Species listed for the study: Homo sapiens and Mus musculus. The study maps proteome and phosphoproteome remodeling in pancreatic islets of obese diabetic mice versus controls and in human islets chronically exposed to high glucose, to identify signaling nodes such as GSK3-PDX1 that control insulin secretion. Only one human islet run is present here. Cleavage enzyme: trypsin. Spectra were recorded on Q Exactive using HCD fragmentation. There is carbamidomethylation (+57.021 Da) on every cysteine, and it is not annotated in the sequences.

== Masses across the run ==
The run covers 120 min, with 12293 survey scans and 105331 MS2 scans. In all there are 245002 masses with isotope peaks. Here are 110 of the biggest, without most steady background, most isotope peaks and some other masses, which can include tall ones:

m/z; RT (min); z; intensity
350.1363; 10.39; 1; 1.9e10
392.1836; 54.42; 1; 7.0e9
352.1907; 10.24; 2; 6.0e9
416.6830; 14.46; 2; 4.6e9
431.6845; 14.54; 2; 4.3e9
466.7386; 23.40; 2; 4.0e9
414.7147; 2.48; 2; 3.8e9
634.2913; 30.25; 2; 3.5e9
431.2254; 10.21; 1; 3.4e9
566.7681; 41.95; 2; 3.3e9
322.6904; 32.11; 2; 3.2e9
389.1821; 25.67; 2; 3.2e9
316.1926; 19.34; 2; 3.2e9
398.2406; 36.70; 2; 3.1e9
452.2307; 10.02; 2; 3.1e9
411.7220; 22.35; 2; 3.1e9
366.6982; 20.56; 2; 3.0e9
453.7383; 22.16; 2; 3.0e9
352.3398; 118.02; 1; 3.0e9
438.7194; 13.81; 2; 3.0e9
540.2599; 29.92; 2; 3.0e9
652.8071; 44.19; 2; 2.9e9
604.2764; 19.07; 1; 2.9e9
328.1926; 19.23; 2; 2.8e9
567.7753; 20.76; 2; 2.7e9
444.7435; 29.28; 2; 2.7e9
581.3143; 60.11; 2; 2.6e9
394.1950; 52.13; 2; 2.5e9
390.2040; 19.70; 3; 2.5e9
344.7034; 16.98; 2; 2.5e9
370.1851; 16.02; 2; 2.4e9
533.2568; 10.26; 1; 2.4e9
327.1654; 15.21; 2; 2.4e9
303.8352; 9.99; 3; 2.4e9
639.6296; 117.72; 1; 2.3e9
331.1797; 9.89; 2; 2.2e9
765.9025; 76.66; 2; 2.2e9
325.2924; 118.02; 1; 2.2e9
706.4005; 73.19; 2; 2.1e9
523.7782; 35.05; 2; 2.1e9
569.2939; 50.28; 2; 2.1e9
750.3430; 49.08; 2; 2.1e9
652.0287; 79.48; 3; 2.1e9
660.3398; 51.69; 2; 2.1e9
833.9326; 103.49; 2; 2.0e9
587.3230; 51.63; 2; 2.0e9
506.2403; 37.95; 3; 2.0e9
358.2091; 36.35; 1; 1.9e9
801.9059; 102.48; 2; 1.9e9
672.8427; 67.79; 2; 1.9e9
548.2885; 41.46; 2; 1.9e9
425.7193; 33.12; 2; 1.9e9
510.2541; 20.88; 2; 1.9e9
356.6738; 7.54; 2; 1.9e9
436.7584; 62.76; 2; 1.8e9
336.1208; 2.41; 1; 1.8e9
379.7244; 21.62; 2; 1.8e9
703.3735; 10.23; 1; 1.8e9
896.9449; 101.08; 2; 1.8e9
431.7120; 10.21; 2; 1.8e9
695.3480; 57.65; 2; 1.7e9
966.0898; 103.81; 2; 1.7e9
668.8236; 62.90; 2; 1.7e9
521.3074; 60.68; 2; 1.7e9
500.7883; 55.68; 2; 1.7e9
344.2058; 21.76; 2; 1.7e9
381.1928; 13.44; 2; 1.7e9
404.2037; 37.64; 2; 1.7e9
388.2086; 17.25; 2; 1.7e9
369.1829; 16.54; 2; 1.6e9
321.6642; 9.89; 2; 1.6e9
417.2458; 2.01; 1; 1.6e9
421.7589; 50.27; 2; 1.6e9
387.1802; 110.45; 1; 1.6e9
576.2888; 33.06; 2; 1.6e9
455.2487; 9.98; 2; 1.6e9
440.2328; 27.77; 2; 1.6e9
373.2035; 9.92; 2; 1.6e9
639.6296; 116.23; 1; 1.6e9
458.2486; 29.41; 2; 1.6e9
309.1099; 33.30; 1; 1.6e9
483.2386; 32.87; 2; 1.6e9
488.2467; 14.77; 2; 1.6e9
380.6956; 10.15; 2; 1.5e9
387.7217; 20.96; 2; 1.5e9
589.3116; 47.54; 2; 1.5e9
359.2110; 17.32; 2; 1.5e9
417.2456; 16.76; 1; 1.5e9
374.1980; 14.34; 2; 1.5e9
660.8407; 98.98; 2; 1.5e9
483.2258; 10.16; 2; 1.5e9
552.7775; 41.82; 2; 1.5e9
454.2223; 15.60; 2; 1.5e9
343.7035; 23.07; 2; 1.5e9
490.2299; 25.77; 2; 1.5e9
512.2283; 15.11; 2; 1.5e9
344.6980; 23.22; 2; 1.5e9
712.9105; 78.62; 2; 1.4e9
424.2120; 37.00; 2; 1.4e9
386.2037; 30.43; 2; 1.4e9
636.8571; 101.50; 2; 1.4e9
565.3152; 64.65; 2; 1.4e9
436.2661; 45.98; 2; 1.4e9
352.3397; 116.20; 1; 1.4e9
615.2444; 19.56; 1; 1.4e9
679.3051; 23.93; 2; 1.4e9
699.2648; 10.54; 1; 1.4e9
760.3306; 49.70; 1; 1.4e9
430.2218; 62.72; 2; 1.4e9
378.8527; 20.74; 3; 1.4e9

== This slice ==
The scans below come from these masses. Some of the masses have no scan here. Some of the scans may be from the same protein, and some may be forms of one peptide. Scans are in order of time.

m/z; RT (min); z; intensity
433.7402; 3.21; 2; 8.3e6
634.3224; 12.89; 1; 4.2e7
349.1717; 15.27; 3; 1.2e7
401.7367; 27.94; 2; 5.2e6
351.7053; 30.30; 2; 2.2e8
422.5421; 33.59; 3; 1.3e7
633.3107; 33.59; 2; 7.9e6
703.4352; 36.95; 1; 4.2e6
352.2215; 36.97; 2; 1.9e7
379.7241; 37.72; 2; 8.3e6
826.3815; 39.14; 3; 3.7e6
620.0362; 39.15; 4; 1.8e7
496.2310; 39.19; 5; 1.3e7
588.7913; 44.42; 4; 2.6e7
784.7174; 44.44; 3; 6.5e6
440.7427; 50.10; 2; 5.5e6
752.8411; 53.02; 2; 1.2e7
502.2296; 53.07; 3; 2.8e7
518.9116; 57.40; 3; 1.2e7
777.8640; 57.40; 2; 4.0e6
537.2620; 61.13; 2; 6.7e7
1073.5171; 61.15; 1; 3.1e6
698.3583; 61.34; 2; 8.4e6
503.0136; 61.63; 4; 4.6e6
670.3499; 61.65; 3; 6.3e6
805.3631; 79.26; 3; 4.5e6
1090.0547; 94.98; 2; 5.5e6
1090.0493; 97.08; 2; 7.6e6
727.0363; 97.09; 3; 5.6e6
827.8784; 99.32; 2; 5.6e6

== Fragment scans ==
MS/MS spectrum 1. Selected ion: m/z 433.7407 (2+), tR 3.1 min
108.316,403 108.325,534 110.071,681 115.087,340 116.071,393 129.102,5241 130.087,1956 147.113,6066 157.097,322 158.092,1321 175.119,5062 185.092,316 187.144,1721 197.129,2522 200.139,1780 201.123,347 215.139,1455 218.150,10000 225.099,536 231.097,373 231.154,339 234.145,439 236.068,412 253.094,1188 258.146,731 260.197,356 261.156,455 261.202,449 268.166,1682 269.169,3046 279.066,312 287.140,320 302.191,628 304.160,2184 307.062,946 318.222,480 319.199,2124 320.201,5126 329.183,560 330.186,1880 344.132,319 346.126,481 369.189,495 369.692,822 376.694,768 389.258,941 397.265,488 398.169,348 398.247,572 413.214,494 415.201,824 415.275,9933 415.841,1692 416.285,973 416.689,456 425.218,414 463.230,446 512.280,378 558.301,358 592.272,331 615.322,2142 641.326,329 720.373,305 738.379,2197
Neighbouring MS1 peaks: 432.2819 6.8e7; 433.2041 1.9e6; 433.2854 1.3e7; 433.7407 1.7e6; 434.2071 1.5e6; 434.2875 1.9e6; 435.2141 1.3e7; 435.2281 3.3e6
Peak identities:
* 110.071 = imm(H)
* 129.102 = y1-H2O
* 130.087 = y1-NH3
* 147.113 = y1
* 258.146 = y2-H2O
* 369.692 = y6++
* 413.214 = y3
* 512.280 = y4
* 641.326 = y5
* 720.373 = b6
* 738.379 = y6
Peptide call: KPEVHEK, almost certain, 99%
Source protein: Calmin (CLMN, Q96JQ2)

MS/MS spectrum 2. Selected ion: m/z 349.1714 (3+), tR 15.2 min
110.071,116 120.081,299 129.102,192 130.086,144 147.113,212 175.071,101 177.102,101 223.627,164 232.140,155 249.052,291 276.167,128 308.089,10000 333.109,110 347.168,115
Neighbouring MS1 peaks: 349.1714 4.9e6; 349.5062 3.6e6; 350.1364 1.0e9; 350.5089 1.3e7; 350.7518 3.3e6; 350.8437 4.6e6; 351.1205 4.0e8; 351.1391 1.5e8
Peak identities:
* 223.627 = y3++
Peptide call: NAADLDDRR, about even, 60%; something unlisted, about even, 40%
Source protein: Calmin (CLMN, Q96JQ2), if the peptide is right

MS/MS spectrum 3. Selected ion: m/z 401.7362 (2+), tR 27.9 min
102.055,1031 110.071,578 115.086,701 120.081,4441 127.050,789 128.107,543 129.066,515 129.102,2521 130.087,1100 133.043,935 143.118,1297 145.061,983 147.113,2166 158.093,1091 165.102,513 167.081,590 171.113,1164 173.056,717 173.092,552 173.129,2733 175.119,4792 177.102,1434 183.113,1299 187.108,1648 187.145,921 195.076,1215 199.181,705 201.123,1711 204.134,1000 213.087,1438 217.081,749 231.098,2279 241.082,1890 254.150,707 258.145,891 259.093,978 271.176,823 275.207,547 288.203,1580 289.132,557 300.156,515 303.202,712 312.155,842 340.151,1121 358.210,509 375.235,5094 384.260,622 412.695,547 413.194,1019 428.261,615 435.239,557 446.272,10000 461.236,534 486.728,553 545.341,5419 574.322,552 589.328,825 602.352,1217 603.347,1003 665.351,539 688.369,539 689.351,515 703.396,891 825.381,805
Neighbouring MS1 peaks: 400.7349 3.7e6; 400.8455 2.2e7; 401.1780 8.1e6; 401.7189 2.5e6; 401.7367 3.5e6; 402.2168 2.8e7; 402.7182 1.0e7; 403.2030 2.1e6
Peak identities:
* 102.055 = imm(E)
* 129.102 = y1-H2O
* 130.087 = y1-NH3
* 147.113 = y1
* 173.129 = a2
* 183.113 = b2-H2O
* 187.108 = y2-NH3
* 201.123 = b2
* 204.134 = y2
* 254.150 = b3-H2O
* 303.202 = y3
* 602.352 = y6
* 703.396 = y7
Peptide call: VTAVEVGK, almost certain, 99%
Source protein: ATPase MORC2 (MORC2, Q9Y6X9) (or a close relative)

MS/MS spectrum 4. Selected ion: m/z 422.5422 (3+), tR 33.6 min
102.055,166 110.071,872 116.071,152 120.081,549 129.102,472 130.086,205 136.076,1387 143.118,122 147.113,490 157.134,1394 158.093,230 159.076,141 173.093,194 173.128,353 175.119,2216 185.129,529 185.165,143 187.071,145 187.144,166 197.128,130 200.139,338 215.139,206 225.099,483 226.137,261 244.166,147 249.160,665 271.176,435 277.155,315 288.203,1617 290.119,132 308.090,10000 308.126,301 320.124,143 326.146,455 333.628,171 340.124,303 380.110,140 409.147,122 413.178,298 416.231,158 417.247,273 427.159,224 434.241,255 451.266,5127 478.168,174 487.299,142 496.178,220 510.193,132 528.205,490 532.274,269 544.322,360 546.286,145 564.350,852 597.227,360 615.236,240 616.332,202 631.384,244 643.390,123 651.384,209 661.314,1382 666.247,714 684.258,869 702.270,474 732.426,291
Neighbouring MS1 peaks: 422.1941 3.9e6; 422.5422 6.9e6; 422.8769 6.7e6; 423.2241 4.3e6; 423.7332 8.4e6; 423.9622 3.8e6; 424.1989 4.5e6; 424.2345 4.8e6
Peak identities:
* 110.071 = imm(H)
* 136.076 = imm(Y)
* 158.093 = y1-NH3
* 175.119 = y1
* 225.099 = int SH
* 226.137 = y3++
* 249.160 = int IY-CO
* 271.176 = y2-NH3
* 277.155 = int IY
* 288.203 = y2
* 308.126 = b6++
* 326.146 = b3
* 340.124 = int HSD
* 413.178 = b4
* 427.159 = int SHSD
* 434.241 = y3-NH3
* 451.266 = y3
* 510.193 = b5-H2O
* 528.205 = b5
* 564.350 = y4
* 597.227 = b6-H2O
* 615.236 = b6
* 651.384 = y5
* 684.258 = b7-H2O
* 702.270 = b7
Peptide call: TSHSDSSIYLR, almost certain, 99%
Source protein: Calmin (CLMN, Q96JQ2)

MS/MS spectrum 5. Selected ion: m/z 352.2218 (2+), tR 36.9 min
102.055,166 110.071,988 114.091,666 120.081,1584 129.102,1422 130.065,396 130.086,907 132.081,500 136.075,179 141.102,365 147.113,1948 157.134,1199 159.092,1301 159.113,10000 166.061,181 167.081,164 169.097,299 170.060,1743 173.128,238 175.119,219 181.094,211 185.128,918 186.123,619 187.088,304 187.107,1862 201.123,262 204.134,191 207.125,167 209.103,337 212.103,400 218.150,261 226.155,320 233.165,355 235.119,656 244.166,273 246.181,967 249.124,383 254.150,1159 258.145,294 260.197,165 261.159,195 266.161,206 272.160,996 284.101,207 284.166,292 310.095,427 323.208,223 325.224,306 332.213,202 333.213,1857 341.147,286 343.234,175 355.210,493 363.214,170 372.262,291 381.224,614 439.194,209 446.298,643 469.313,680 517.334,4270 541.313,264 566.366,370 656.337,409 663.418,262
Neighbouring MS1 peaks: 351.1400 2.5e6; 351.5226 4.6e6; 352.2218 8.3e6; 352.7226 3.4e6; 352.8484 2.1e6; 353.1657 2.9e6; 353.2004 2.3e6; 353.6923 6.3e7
Peak identities:
* 129.102 = y1-H2O
* 130.086 = y1-NH3
* 147.113 = y1
* 157.134 = int AI-CO
* 159.113 = a2
* 169.097 = b2-H2O
* 173.128 = int IS-CO
* 185.128 = int AI
* 187.107 = b2
* 201.123 = int IS
* 246.181 = y2
* 254.150 = int AIS-H2O
* 258.145 = b3
* 272.160 = int AIS
* 333.213 = y3
* 446.298 = y4
* 517.334 = y5
Peptide call: SVAISVK, highly likely, 95%
Source protein: Calmin (CLMN, Q96JQ2)
Looks chimeric with: IFEPPPPKK/3 at m/z 351.54, with b2 261.159, y3 372.262, y4 469.313, y5 566.366, y6 663.418

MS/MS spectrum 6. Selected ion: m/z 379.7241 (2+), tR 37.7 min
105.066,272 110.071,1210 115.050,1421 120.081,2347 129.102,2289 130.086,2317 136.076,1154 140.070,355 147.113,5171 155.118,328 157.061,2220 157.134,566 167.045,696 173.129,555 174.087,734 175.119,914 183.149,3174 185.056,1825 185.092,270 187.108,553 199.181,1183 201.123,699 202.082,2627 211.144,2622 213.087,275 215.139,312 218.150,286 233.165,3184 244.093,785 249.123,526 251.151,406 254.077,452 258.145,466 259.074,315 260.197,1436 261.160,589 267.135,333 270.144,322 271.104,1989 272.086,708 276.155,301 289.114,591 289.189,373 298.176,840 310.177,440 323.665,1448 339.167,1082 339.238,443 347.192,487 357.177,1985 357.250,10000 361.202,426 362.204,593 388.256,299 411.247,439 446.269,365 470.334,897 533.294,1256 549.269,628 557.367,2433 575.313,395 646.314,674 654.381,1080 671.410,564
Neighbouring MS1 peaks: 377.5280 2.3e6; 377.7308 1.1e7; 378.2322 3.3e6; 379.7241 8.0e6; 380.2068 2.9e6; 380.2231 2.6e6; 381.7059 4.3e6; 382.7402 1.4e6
Peak identities:
* 129.102 = y1-H2O
* 130.086 = y1-NH3
* 147.113 = y1
* 173.129 = int SL-CO
* 174.087 = a2
* 183.149 = int LP-CO
* 185.056 = b2-NH3
* 201.123 = int SL
* 202.082 = b2
* 211.144 = int LP
* 260.197 = y2
* 271.104 = b3-H2O
* 272.086 = b3-NH3
* 289.114 = b3
* 298.176 = int SLP
* 339.238 = y3-H2O
* 357.250 = y3
* 470.334 = y4
* 557.367 = y5
* 654.381 = y6-NH3
* 671.410 = y6
Peptide call: SNSLPIK, almost certain, 99%
Source protein: Calmin (CLMN, Q96JQ2)

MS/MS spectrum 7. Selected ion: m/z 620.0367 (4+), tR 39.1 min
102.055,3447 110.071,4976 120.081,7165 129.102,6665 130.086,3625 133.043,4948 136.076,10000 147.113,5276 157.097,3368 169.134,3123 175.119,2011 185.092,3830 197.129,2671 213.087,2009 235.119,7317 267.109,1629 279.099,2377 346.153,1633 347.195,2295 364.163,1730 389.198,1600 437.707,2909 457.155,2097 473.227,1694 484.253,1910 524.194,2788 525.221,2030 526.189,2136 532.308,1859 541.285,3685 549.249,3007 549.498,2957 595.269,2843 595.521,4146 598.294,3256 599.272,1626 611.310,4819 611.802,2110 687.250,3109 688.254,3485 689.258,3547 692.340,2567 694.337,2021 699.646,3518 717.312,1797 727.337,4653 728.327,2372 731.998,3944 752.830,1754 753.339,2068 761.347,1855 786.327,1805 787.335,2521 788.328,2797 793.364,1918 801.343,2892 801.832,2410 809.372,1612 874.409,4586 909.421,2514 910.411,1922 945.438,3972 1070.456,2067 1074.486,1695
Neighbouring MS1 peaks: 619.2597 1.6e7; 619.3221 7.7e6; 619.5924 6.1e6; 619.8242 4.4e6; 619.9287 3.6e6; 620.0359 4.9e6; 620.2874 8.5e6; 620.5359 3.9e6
Peak identities:
* 102.055 = imm(E)
* 110.071 = imm(H)
* 120.081 = imm(F)
* 129.102 = y1-H2O
* 130.086 = y1-NH3
* 147.113 = y1
* 169.134 = a2
* 197.129 = b2
* 347.195 = y3
* 437.707 = y7++
* 457.155 = int PDED
* 473.227 = y8++
* 484.253 = y4
* 549.249 = y19++++
* 549.498 = y19++++ isotope
* 595.269 = y21++++
* 595.521 = y21++++ isotope
* 598.294 = y5
* 699.646 = y18+++
* 727.337 = y6
* 731.998 = y19+++
* 793.364 = y21+++
* 801.343 = y14++
* 874.409 = y7
* 945.438 = y8
* 1074.486 = y9
Peptide call: VPSPHETKPDEDAEAFENHAEK, almost certain, 99%
Source protein: Calmin (CLMN, Q96JQ2)
Looks chimeric with: HPECYVCTDCGTNLK/3 at m/z 618.59, with b2 235.119, b3 364.163, b4 524.194, y5 532.308, y6 692.340, b6 786.327

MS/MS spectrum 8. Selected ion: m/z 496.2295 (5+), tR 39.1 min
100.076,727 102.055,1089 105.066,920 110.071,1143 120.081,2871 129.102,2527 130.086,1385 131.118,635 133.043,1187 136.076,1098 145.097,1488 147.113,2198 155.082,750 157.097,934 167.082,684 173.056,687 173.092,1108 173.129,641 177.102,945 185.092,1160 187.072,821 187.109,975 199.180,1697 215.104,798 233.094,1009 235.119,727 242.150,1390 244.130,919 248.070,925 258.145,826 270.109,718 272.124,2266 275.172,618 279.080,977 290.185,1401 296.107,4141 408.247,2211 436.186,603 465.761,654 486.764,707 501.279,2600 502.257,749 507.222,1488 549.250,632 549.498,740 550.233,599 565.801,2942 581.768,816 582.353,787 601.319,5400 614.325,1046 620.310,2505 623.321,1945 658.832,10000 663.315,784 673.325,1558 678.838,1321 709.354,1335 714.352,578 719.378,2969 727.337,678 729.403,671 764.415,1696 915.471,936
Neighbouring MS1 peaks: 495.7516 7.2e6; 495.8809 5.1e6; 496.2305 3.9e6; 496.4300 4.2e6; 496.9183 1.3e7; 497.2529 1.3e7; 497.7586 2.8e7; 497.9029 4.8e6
Peak identities:
* 102.055 = imm(E)
* 110.071 = imm(H)
* 120.081 = imm(F)
* 129.102 = y1-H2O
* 130.086 = y1-NH3
* 147.113 = y1
* 258.145 = y2-H2O
* 727.337 = y6
Peptide call: VPSPHETKPDEDAEAFENHAEK, about even, 60%; something unlisted, about even, 40%
Source protein: Calmin (CLMN, Q96JQ2), if the peptide is right

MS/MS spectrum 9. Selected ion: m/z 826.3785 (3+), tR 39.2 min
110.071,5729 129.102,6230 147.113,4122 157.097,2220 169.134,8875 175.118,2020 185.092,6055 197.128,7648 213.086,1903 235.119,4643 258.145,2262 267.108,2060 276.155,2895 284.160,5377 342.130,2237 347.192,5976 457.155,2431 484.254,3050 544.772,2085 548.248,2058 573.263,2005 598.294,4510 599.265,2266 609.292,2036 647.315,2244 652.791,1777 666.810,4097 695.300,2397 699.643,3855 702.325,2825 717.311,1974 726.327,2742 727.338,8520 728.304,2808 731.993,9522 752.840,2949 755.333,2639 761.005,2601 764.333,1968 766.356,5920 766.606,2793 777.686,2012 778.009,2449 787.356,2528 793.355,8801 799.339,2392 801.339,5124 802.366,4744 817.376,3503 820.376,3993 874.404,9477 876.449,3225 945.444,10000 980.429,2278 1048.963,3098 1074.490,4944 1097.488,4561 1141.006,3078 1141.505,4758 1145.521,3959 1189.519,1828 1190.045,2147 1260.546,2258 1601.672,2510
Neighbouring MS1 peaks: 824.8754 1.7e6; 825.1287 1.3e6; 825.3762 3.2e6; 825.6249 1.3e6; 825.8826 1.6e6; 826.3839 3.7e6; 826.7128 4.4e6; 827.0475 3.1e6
Same neutral mass as scan 7, in a different charge state and at about the same time. Recurring here: scan 7's y4, y5, y6, y7, y8, y9, y14++ and y19+++.
Peak identities:
* 110.071 = imm(H)
* 129.102 = y1-H2O
* 147.113 = y1
* 157.097 = int PS-CO
* 169.134 = a2
* 185.092 = int PS
* 197.128 = b2
* 213.086 = int PD
* 235.119 = int PH
* 258.145 = y2-H2O
* 267.108 = int HE
* 276.155 = y2
* 284.160 = b3
* 342.130 = int PDE
* 347.192 = y3
* 457.155 = int PDED
* 484.254 = y4
* 544.772 = b10++
* 548.248 = int PSPHE
* 573.263 = y10++
* 598.294 = y5
* 609.292 = b11++
* 647.315 = b6
* 666.810 = b12++
* 695.300 = y12++
* 702.325 = b13++
* 727.338 = y6
* 731.993 = y19+++
* 761.005 = y20+++
* 793.355 = b15-H2O++
* 801.339 = y14++
* 802.366 = b15++
* 820.376 = precursor-H2O+++
* 874.404 = y7
* 876.449 = b8
* 945.444 = y8
* 980.429 = y17++
* 1048.963 = y18++
* 1074.490 = y9
* 1097.488 = y19++
* 1141.006 = y20++
* 1141.505 = y20++ isotope
* 1145.521 = y10
* 1189.519 = y21++
* 1260.546 = y11
* 1601.672 = y14
Peptide call: VPSPHETKPDEDAEAFENHAEK, almost certain, 99%
Source protein: Calmin (CLMN, Q96JQ2)

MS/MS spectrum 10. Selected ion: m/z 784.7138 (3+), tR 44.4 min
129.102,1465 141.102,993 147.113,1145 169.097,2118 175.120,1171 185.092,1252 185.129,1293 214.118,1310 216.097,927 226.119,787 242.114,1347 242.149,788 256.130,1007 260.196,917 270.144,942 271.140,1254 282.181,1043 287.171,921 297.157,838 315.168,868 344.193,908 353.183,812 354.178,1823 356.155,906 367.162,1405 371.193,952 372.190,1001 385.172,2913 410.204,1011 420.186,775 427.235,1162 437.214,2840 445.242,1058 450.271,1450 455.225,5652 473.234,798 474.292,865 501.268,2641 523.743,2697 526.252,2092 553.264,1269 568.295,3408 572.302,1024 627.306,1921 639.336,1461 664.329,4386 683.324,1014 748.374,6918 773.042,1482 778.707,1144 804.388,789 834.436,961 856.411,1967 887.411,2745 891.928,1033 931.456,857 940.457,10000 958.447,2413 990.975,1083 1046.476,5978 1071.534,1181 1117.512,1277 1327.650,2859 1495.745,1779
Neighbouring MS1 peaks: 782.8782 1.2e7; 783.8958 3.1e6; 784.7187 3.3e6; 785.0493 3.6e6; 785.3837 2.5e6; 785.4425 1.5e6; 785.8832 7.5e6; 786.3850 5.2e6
Peak identities:
* 141.102 = int PA-CO
* 169.097 = int PA
* 175.120 = y1
* 185.129 = int LA
* 214.118 = b3
* 256.130 = int PAS
* 270.144 = int TPA
* 271.140 = b4
* 282.181 = int APL
* 315.168 = int GVGT
* 344.193 = a5
* 354.178 = b5-H2O
* 371.193 = int TTPA
* 372.190 = b5
* 385.172 = int PASE
* 445.242 = a6
* 450.271 = int PAPLA
* 455.225 = b6-H2O
* 473.234 = b6
* 523.743 = y8++
* 553.264 = int PASEPA
* 568.295 = y4
* 664.329 = y11++
* 683.324 = y5
* 748.374 = y13++
* 778.707 = precursor-H2O+++
* 804.388 = y14-NH3++
* 856.411 = y15++
* 891.928 = y16++
* 931.456 = y17-H2O++
* 940.457 = y17++
* 990.975 = y18++
* 1046.476 = y8
* 1117.512 = y9
* 1327.650 = y11
* 1495.745 = y13
Peptide call: GGVGTTPASEPAPLAPHEDHQQR, almost certain, 99%
Source protein: Calmin (CLMN, Q96JQ2)

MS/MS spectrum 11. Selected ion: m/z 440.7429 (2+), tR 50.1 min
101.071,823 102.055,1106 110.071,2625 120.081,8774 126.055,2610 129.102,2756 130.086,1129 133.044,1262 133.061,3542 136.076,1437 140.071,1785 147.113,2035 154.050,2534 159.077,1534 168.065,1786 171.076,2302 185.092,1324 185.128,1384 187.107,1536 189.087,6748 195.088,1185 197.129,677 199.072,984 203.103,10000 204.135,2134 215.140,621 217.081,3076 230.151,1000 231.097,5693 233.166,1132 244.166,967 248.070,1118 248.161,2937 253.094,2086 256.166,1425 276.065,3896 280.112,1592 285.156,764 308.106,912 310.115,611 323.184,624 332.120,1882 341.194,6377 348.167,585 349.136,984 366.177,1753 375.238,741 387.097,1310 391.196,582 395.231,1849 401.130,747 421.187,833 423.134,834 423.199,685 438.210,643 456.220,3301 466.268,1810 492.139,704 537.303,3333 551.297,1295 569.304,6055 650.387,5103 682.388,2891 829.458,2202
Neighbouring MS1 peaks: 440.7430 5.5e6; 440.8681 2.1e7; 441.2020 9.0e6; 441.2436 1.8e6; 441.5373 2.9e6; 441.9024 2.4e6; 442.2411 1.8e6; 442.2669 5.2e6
Peak identities:
* 102.055 = imm(E)
* 129.102 = y1-H2O
* 130.086 = y1-NH3
* 136.076 = imm(Y)
* 147.113 = y1
* 203.103 = a2
* 231.097 = b2
* 391.196 = int IYN
* 537.303 = y4
* 650.387 = y5
Peptide call: TEIIYNK, highly likely, 90%
Source protein: Isoform 3 of High affinity cAMP-specific and IBMX-insensitive 3',5'-cyclic phosphodiesterase 8A (PDE8A, O60658-3)
Looks chimeric with: SEDCFILDHGK/3 at m/z 440.87, with y2 204.135, b2 217.081, y3 341.194, y4 456.220, b4 492.139, y5 569.304, y6 682.388, y7 829.458

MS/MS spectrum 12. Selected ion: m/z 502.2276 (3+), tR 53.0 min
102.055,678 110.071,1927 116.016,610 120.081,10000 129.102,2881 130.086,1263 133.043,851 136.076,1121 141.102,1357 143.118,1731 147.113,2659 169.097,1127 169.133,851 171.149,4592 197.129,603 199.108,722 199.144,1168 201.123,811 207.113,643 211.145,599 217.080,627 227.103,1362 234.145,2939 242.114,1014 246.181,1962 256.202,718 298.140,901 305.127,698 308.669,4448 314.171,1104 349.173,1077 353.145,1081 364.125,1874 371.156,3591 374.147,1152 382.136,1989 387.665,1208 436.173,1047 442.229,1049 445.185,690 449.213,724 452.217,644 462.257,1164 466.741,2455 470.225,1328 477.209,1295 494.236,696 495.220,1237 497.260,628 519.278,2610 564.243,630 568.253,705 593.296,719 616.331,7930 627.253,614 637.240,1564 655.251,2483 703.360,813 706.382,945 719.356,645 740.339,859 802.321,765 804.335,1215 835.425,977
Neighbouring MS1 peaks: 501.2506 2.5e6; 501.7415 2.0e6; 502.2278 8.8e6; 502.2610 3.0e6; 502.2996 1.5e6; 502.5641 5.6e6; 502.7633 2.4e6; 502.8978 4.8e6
Peak identities:
* 102.055 = a1
* 110.071 = imm(H)
* 120.081 = imm(F)
* 129.102 = y1-H2O
* 130.086 = y1-NH3
* 133.043 = imm(C(cam))
* 147.113 = y1
* 217.080 = a2
* 242.114 = int SPG
* 246.181 = y2
* 308.669 = y6++
* 364.125 = b3-H2O
* 371.156 = int PGSE
* 382.136 = b3
* 436.173 = b7-H2O++
* 462.257 = y4
* 470.225 = int PGSEV
* 477.209 = b4-H2O
* 495.220 = b4
* 519.278 = y5
* 616.331 = y6
* 627.253 = a5
* 637.240 = b5-H2O
* 655.251 = b5
* 703.360 = y7
* 802.321 = b6
Peptide call: EDHLCFSPGSEVK, almost certain, 99%
Source protein: Galectin-2 (LGALS2, P05162)

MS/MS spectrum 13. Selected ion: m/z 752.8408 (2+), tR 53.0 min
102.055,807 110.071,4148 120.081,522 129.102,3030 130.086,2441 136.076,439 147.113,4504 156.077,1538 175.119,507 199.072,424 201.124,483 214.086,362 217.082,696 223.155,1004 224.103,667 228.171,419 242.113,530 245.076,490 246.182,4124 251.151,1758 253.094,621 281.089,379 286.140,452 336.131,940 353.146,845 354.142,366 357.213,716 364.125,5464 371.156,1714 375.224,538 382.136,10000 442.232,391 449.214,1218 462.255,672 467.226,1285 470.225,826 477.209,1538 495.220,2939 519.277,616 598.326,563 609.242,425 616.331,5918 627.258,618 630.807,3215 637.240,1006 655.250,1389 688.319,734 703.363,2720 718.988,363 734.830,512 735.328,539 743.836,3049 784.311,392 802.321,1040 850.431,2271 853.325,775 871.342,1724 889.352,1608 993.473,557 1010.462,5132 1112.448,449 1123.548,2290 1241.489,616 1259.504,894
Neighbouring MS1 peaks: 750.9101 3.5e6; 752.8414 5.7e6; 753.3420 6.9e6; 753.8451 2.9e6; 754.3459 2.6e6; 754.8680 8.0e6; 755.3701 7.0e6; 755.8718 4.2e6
The same neutral mass as scan 12, at another charge and at about the same time. The peaks in common include that scan's b5, b6, y1, y2, y4, y5, y6 and y7.
Peak identities:
* 102.055 = a1
* 110.071 = imm(H)
* 120.081 = imm(F)
* 129.102 = y1-H2O
* 130.086 = y1-NH3
* 147.113 = y1
* 217.082 = a2
* 223.155 = int HL-CO
* 224.103 = int SPG-H2O
* 228.171 = y2-H2O
* 242.113 = int SPG
* 245.076 = b2
* 246.182 = y2
* 251.151 = int HL
* 253.094 = int DH
* 354.142 = a3
* 357.213 = y3-H2O
* 364.125 = b3-H2O
* 371.156 = int PGSE
* 375.224 = y3
* 382.136 = b3
* 462.255 = y4
* 467.226 = a4
* 470.225 = int PGSEV
* 477.209 = b4-H2O
* 495.220 = b4
* 519.277 = y5
* 598.326 = y6-H2O
* 616.331 = y6
* 627.258 = a5
* 630.807 = y11++
* 637.240 = b5-H2O
* 655.250 = b5
* 688.319 = y12++
* 703.363 = y7
* 743.836 = precursor-H2O++
* 784.311 = b6-H2O
* 802.321 = b6
* 850.431 = y8
* 871.342 = b7-H2O
* 889.352 = b7
* 1010.462 = y9
* 1112.448 = b10-H2O
* 1123.548 = y10
* 1241.489 = b11-H2O
* 1259.504 = b11
Peptide call: EDHLCFSPGSEVK, almost certain, 99%
Source protein: Galectin-2 (LGALS2, P05162)

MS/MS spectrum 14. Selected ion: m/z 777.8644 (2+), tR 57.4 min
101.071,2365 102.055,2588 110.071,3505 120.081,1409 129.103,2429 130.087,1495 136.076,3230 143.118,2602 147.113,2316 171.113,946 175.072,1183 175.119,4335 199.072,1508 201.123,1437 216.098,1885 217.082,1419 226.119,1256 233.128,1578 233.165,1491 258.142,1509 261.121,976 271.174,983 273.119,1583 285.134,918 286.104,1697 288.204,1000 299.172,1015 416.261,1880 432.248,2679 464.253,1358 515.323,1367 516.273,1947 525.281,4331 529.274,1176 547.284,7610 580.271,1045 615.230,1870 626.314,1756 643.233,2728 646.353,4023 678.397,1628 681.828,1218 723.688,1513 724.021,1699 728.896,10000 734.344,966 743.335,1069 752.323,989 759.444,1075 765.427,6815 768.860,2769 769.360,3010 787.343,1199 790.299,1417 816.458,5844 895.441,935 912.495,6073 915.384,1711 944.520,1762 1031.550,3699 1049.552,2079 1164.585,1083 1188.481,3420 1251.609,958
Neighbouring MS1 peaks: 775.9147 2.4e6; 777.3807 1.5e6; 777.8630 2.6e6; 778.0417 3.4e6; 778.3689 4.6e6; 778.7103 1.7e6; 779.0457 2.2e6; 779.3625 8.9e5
Peak identities:
* 101.071 = imm(Q)
* 102.055 = imm(E)
* 110.071 = imm(H)
* 120.081 = imm(F)
* 136.076 = imm(Y)
* 175.072 = b2
* 175.119 = y1
* 199.072 = int SE-H2O
* 217.082 = int SE
* 271.174 = y2-NH3
* 285.134 = int HF
* 286.104 = b3-H2O
* 288.204 = y2
* 416.261 = y3
* 515.323 = y4
* 516.273 = y8-H2O++
* 525.281 = y8++
* 626.314 = y10++
* 643.233 = b6
* 678.397 = y5
* 681.828 = y11-H2O++
* 734.344 = y12++
* 765.427 = y6
* 768.860 = precursor-H2O++
* 769.360 = precursor-NH3++
* 790.299 = b7
* 912.495 = y7
* 1031.550 = y8-H2O
* 1049.552 = y8
* 1164.585 = y9
* 1251.609 = y10
Peptide call: SSESDHFSYVQLR, almost certain, 99%
Source protein: Calmin (CLMN, Q96JQ2)

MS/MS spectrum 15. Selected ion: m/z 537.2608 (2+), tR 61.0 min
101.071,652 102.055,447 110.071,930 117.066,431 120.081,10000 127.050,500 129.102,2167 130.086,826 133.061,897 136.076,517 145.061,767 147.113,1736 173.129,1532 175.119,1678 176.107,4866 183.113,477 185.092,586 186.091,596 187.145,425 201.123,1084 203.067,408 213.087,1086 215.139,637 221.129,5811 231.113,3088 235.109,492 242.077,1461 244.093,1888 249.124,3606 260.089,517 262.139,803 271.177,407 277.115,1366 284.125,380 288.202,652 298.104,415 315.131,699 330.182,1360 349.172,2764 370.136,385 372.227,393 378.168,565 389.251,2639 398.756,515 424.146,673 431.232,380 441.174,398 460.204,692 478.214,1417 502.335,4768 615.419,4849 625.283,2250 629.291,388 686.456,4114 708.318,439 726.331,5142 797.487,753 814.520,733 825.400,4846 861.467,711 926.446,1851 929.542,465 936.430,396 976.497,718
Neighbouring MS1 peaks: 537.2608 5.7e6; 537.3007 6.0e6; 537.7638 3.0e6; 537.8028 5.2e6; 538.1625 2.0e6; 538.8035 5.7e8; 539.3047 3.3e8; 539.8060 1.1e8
Peak identities:
* 102.055 = imm(E)
* 120.081 = imm(F)
* 129.102 = y1-H2O
* 130.086 = y1-NH3
* 147.113 = y1
* 173.129 = int TV-CO
* 183.113 = int TV-H2O
* 201.123 = int TV
* 203.067 = int SD
* 221.129 = a2
* 231.113 = b2-H2O
* 249.124 = b2
* 262.139 = y2
* 330.182 = b3-H2O
* 349.172 = y3
* 378.168 = int TFE
* 431.232 = b4-H2O
* 460.204 = y4-H2O
* 478.214 = y4
* 625.283 = y5
* 708.318 = y6-H2O
* 726.331 = y6
* 825.400 = y7
* 926.446 = y8
Peptide call: FTVTFESDK, almost certain, 99%
Source protein: Galectin-2 (LGALS2, P05162)
Looks chimeric with: GSDQAIITLR/2 at m/z 537.30, with b2 145.061, y1 175.119, b3 260.089, y2 288.202, y3 389.251, y4 502.335, y5 615.419, y6 686.456, y7 814.520, y8 929.542

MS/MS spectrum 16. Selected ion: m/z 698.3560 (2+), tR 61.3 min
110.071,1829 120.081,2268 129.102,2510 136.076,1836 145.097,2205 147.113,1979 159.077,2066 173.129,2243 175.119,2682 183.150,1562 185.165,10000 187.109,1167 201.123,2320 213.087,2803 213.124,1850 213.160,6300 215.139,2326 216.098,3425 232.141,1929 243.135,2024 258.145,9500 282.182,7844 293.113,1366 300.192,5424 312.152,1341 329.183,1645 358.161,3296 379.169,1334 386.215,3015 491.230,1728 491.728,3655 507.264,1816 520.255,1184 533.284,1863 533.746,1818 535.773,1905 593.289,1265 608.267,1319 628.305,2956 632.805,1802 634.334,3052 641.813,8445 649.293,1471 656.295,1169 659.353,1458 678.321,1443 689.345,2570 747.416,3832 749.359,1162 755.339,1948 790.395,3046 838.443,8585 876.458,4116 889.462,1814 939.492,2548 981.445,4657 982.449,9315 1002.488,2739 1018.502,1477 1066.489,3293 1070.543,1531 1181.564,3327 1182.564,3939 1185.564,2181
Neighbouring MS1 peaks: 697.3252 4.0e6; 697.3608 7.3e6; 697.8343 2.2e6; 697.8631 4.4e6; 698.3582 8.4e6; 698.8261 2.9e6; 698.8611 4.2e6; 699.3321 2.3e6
Peak identities:
* 110.071 = imm(H)
* 120.081 = imm(F)
* 175.119 = y1
* 183.150 = a2
* 386.215 = y3
* 507.264 = y8++
* 520.255 = b5
* 533.284 = y4
* 535.773 = y9++
* 593.289 = y10++
* 632.805 = y11-H2O++
* 634.334 = y5
* 641.813 = y11++
* 649.293 = b6
* 689.345 = precursor-H2O++
* 747.416 = y6
* 876.458 = y7
* 1070.543 = y9
* 1185.564 = y10
Peptide call: LPDGHELTFPNR, almost certain, 99%
Source protein: Galectin-2 (LGALS2, P05162)

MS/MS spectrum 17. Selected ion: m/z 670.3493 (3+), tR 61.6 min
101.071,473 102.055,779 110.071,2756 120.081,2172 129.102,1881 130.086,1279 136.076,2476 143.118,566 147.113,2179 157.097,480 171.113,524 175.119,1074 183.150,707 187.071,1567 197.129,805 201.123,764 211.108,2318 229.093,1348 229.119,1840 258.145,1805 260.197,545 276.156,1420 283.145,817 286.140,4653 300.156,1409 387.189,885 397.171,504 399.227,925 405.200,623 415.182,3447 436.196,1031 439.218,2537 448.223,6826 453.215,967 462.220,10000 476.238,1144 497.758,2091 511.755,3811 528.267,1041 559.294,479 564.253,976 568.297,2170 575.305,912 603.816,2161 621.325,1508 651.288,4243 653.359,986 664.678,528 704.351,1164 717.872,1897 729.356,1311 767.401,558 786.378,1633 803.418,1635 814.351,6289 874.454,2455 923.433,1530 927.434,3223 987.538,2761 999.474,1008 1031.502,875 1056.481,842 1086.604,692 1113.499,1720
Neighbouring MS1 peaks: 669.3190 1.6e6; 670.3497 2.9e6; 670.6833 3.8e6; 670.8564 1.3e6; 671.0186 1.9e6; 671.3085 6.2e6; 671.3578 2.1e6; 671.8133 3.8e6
Peak identities:
* 101.071 = imm(Q)
* 102.055 = a1
* 110.071 = imm(H)
* 129.102 = y1-H2O
* 130.086 = y1-NH3
* 143.118 = int AV-CO
* 147.113 = y1
* 171.113 = int AV
* 201.123 = int SL
* 211.108 = int VE-H2O
* 229.119 = int VE
* 258.145 = y2-H2O
* 276.156 = y2
* 300.156 = int AVE
* 387.189 = y3-H2O
* 399.227 = int AVEV
* 405.200 = y3
* 453.215 = b8-H2O++
* 462.220 = b8++
* 476.238 = y4
* 511.755 = b9++
* 559.294 = b10-H2O++
* 568.297 = b10++
* 575.305 = y5
* 603.816 = b11++
* 664.678 = precursor-NH3+++
* 704.351 = y6
* 717.872 = b13++
* 729.356 = b6
* 767.401 = b14++
* 786.378 = b7
* 803.418 = y7
* 874.454 = y8
* 923.433 = b8
* 987.538 = y9
* 1086.604 = y10
Peptide call: ESLRQDGHVLAVEVAEEK, almost certain, 99%
Source protein: Calmin (CLMN, Q96JQ2)

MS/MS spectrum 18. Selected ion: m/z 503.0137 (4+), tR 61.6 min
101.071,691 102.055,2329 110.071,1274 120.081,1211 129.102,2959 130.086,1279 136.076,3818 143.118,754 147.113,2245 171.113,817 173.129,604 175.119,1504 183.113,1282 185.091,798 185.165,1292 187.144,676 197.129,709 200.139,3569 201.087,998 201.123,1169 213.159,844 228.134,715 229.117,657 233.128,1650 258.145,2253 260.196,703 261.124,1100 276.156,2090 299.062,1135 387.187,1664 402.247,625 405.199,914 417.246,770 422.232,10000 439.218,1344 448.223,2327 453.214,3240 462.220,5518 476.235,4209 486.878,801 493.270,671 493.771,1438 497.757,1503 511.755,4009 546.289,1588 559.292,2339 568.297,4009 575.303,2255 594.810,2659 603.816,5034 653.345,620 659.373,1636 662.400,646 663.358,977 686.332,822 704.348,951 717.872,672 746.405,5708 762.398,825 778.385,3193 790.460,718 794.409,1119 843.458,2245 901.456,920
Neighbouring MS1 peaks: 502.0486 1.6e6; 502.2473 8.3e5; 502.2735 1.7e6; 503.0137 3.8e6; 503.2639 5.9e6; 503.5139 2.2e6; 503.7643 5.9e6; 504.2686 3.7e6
Same neutral mass as scan 17, at another charge and at about the same time. Recurring here: scan 17's b11++, b13++, y1, y2, y3, y4, y5 and y6.
Peak identities:
* 101.071 = imm(Q)
* 102.055 = a1
* 110.071 = imm(H)
* 129.102 = y1-H2O
* 130.086 = y1-NH3
* 143.118 = int AV-CO
* 147.113 = y1
* 171.113 = int AV
* 173.129 = int SL-CO
* 183.113 = int SL-H2O
* 185.165 = int VL-CO
* 201.087 = int AE
* 201.123 = int SL
* 213.159 = int VL
* 229.117 = int VE
* 258.145 = y2-H2O
* 276.156 = y2
* 387.187 = y3-H2O
* 405.199 = y3
* 453.214 = b8-H2O++
* 462.220 = b8++
* 476.235 = y4
* 511.755 = b9++
* 559.292 = b10-H2O++
* 568.297 = b10++
* 575.303 = y5
* 594.810 = b11-H2O++
* 603.816 = b11++
* 653.345 = b12++
* 686.332 = y6-H2O
* 704.348 = y6
* 717.872 = b13++
* 794.409 = b15-NH3++
Peptide call: ESLRQDGHVLAVEVAEEK, almost certain, 99%
Source protein: Calmin (CLMN, Q96JQ2)
Looks chimeric with: YPSLELER/2 at m/z 503.76, with y1 175.119, b2 261.124, y3 417.246, y4 546.289, y5 659.373, y6 746.405, y7 843.458

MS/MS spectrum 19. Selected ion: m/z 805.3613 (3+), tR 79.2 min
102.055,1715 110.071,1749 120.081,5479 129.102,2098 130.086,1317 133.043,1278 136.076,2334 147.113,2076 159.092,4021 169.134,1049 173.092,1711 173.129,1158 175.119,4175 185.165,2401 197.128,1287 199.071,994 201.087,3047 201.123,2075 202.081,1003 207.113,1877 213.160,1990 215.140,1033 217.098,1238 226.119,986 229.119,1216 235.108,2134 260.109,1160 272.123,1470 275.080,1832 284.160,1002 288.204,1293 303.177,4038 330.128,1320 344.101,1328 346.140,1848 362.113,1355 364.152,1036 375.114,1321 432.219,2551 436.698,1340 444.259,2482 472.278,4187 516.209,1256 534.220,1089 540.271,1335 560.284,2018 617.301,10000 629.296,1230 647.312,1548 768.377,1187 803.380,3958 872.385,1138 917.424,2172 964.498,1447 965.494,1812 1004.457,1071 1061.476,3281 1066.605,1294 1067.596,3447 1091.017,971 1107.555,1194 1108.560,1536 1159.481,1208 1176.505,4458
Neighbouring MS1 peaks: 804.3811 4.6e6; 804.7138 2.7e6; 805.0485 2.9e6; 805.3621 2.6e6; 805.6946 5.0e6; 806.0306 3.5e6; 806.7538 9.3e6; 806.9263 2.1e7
Peak identities:
* 102.055 = imm(E)
* 120.081 = imm(F)
* 133.043 = imm(C(cam))
* 159.092 = imm(W)
* 173.129 = int SL-CO
* 175.119 = y1
* 185.165 = int IV-CO
* 197.128 = int TI-H2O
* 201.123 = int SL
* 202.081 = int NS
* 207.113 = a2
* 213.160 = int IV
* 215.140 = int TI
* 217.098 = b2-H2O
* 229.119 = int LD
* 235.108 = b2
* 260.109 = int VC
* 275.080 = int CN
* 303.177 = y2
* 344.101 = int CNS-H2O
* 346.140 = b3-H2O
* 362.113 = int CNS
* 364.152 = b3
* 432.219 = y3
* 534.220 = b5-H2O
* 560.284 = y4
* 617.301 = y5
* 803.380 = y6
* 917.424 = y7
* 1004.457 = y8
* 1061.476 = y9
* 1159.481 = y10-NH3
* 1176.505 = y10
Peptide call: FSESTIVCNSLDGSNWGQEQR, almost certain, 99%
Source protein: Galectin-2 (LGALS2, P05162)

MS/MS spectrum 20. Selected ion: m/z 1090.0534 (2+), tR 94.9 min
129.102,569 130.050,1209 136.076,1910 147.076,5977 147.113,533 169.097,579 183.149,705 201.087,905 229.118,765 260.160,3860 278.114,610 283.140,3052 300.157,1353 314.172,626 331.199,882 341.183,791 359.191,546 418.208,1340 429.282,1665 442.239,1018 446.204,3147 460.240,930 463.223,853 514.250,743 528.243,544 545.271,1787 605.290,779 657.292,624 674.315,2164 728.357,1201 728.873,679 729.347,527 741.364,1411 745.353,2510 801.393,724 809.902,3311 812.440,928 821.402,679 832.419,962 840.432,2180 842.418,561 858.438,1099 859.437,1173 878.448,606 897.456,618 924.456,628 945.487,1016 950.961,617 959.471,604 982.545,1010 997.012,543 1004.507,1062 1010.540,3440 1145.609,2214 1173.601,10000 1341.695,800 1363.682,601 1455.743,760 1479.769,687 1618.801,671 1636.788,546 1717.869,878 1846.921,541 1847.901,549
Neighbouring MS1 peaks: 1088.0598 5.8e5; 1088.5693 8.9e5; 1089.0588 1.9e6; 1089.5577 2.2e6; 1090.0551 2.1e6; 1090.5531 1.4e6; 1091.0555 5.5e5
Peak identities:
* 129.102 = y1-H2O
* 147.113 = y1
* 331.199 = a4
* 341.183 = b4-H2O
* 359.191 = b4
* 605.290 = y6
* 809.902 = y16-H2O++
* 832.419 = y8
* 945.487 = y9
* 1363.682 = y13
* 1636.788 = y16
Peptide call: ITGSIADGTDGFVINLGQGTDK, highly likely, 90%
Source protein: Galectin-2 (LGALS2, P05162)

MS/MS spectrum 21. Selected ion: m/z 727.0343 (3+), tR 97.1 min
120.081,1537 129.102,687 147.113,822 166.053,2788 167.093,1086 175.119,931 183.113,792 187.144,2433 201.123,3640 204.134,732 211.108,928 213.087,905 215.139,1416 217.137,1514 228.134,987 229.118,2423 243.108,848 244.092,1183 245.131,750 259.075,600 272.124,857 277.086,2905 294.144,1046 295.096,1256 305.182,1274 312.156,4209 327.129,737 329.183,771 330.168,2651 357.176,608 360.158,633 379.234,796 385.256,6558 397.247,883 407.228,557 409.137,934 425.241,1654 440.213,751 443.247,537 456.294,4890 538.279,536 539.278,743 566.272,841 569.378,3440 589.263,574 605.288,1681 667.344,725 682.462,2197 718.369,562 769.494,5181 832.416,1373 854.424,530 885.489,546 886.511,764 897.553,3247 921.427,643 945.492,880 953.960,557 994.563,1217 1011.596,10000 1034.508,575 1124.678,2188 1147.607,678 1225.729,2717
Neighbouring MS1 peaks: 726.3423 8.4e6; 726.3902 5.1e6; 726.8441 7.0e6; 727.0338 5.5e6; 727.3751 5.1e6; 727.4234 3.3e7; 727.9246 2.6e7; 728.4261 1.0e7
Same neutral mass as scan 20, in a different charge state, but 2 min later. The peaks in common include that scan's y1, y6, y8 and y9.
Peak identities:
* 120.081 = imm(F)
* 129.102 = y1-H2O
* 147.113 = y1
* 187.144 = a2
* 215.139 = b2
* 294.144 = y6-H2O++
* 605.288 = y6
* 718.369 = y7
* 832.416 = y8
* 945.492 = y9
Peptide call: ITGSIADGTDGFVINLGQGTDK, highly likely, 90%
Source protein: Galectin-2 (LGALS2, P05162)

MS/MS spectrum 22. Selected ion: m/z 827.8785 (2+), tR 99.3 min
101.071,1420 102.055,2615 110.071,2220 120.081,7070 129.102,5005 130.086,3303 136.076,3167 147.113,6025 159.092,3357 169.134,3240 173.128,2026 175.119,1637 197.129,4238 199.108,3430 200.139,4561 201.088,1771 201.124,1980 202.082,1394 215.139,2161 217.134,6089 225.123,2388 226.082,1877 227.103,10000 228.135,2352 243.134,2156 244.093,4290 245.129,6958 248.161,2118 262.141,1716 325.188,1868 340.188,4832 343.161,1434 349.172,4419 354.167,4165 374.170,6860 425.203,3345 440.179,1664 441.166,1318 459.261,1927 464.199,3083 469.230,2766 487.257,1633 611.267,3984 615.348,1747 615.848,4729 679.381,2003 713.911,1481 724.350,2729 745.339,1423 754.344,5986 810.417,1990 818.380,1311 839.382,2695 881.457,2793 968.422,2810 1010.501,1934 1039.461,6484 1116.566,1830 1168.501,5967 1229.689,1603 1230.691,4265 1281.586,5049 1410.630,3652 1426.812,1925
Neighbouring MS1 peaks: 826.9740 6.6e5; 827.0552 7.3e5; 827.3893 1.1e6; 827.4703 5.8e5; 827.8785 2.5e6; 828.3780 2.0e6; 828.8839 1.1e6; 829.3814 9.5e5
Peak identities:
* 102.055 = imm(E)
* 120.081 = imm(F)
* 129.102 = y1-H2O
* 130.086 = y1-NH3
* 147.113 = y1
* 199.108 = int PE-CO
* 201.088 = int EA
* 215.139 = int EL-CO
* 217.134 = a2
* 225.123 = int EL-H2O
* 227.103 = int PE
* 243.134 = int EL
* 245.129 = b2
* 262.141 = y2
* 340.188 = int PEL
* 349.172 = y3
* 374.170 = b3
* 459.261 = a4
* 464.199 = y4
* 469.230 = int PELE
* 487.257 = b4
* 611.267 = y5
* 724.350 = y6
* 745.339 = y13-H2O++
* 754.344 = y13++
* 839.382 = y7
* 968.422 = y8
* 1039.461 = y9
* 1168.501 = y10
* 1281.586 = y11
* 1410.630 = y12
Peptide call: FPELEAEDIFDSDK, almost certain, 99%
Source protein: Calmin (CLMN, Q96JQ2)

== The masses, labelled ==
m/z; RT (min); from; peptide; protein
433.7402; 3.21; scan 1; KPEVHEK; CLMN
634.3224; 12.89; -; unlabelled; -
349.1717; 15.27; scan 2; NAADLDDRR (uncertain); CLMN, if the peptide is right
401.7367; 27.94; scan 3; VTAVEVGK; MORC2 (or a close relative)
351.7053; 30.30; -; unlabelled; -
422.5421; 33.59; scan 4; TSHSDSSIYLR; CLMN
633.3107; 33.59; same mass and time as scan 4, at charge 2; TSHSDSSIYLR; CLMN
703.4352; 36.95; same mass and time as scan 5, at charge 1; SVAISVK; CLMN
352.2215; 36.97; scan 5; SVAISVK; CLMN
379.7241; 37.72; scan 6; SNSLPIK; CLMN
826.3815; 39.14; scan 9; VPSPHETKPDEDAEAFENHAEK; CLMN
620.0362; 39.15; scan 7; VPSPHETKPDEDAEAFENHAEK; CLMN
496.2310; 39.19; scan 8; VPSPHETKPDEDAEAFENHAEK (uncertain); CLMN, if the peptide is right
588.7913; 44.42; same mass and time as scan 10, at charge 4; GGVGTTPASEPAPLAPHEDHQQR; CLMN
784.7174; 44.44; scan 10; GGVGTTPASEPAPLAPHEDHQQR; CLMN
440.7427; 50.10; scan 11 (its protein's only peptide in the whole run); TEIIYNK; PDE8A (rests on one peptide)
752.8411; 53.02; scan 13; EDHLCFSPGSEVK; LGALS2
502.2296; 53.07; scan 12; EDHLCFSPGSEVK; LGALS2
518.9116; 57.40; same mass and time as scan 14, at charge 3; SSESDHFSYVQLR; CLMN
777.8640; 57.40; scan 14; SSESDHFSYVQLR; CLMN
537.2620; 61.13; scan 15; FTVTFESDK; LGALS2
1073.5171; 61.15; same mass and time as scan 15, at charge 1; FTVTFESDK; LGALS2
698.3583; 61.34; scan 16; LPDGHELTFPNR; LGALS2
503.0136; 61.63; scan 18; ESLRQDGHVLAVEVAEEK; CLMN
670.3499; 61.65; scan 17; ESLRQDGHVLAVEVAEEK; CLMN
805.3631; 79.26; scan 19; FSESTIVCNSLDGSNWGQEQR; LGALS2
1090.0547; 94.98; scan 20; ITGSIADGTDGFVINLGQGTDK; LGALS2
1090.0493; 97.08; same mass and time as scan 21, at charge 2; ITGSIADGTDGFVINLGQGTDK; LGALS2
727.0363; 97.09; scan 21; ITGSIADGTDGFVINLGQGTDK; LGALS2
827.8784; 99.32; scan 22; FPELEAEDIFDSDK; CLMN

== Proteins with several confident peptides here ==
- Scans 1, 4, 5, 6, 7, 9, 10, 14, 17, 18 and 22: 9 peptides of Calmin (CLMN, Q96JQ2). These scans cover residues 178-184, 290-303, 417-423, 455-472, 583-604, 654-660, 803-825, 904-914 and 920-932 of its 1002 residues. Scans 2 and 8 may belong here too.
- Scans 12, 13, 15, 16, 19, 20 and 21: 5 peptides of Galectin-2 (LGALS2, P05162). These scans cover residues 20-41, 50-92 and 97-108 of its 132 residues.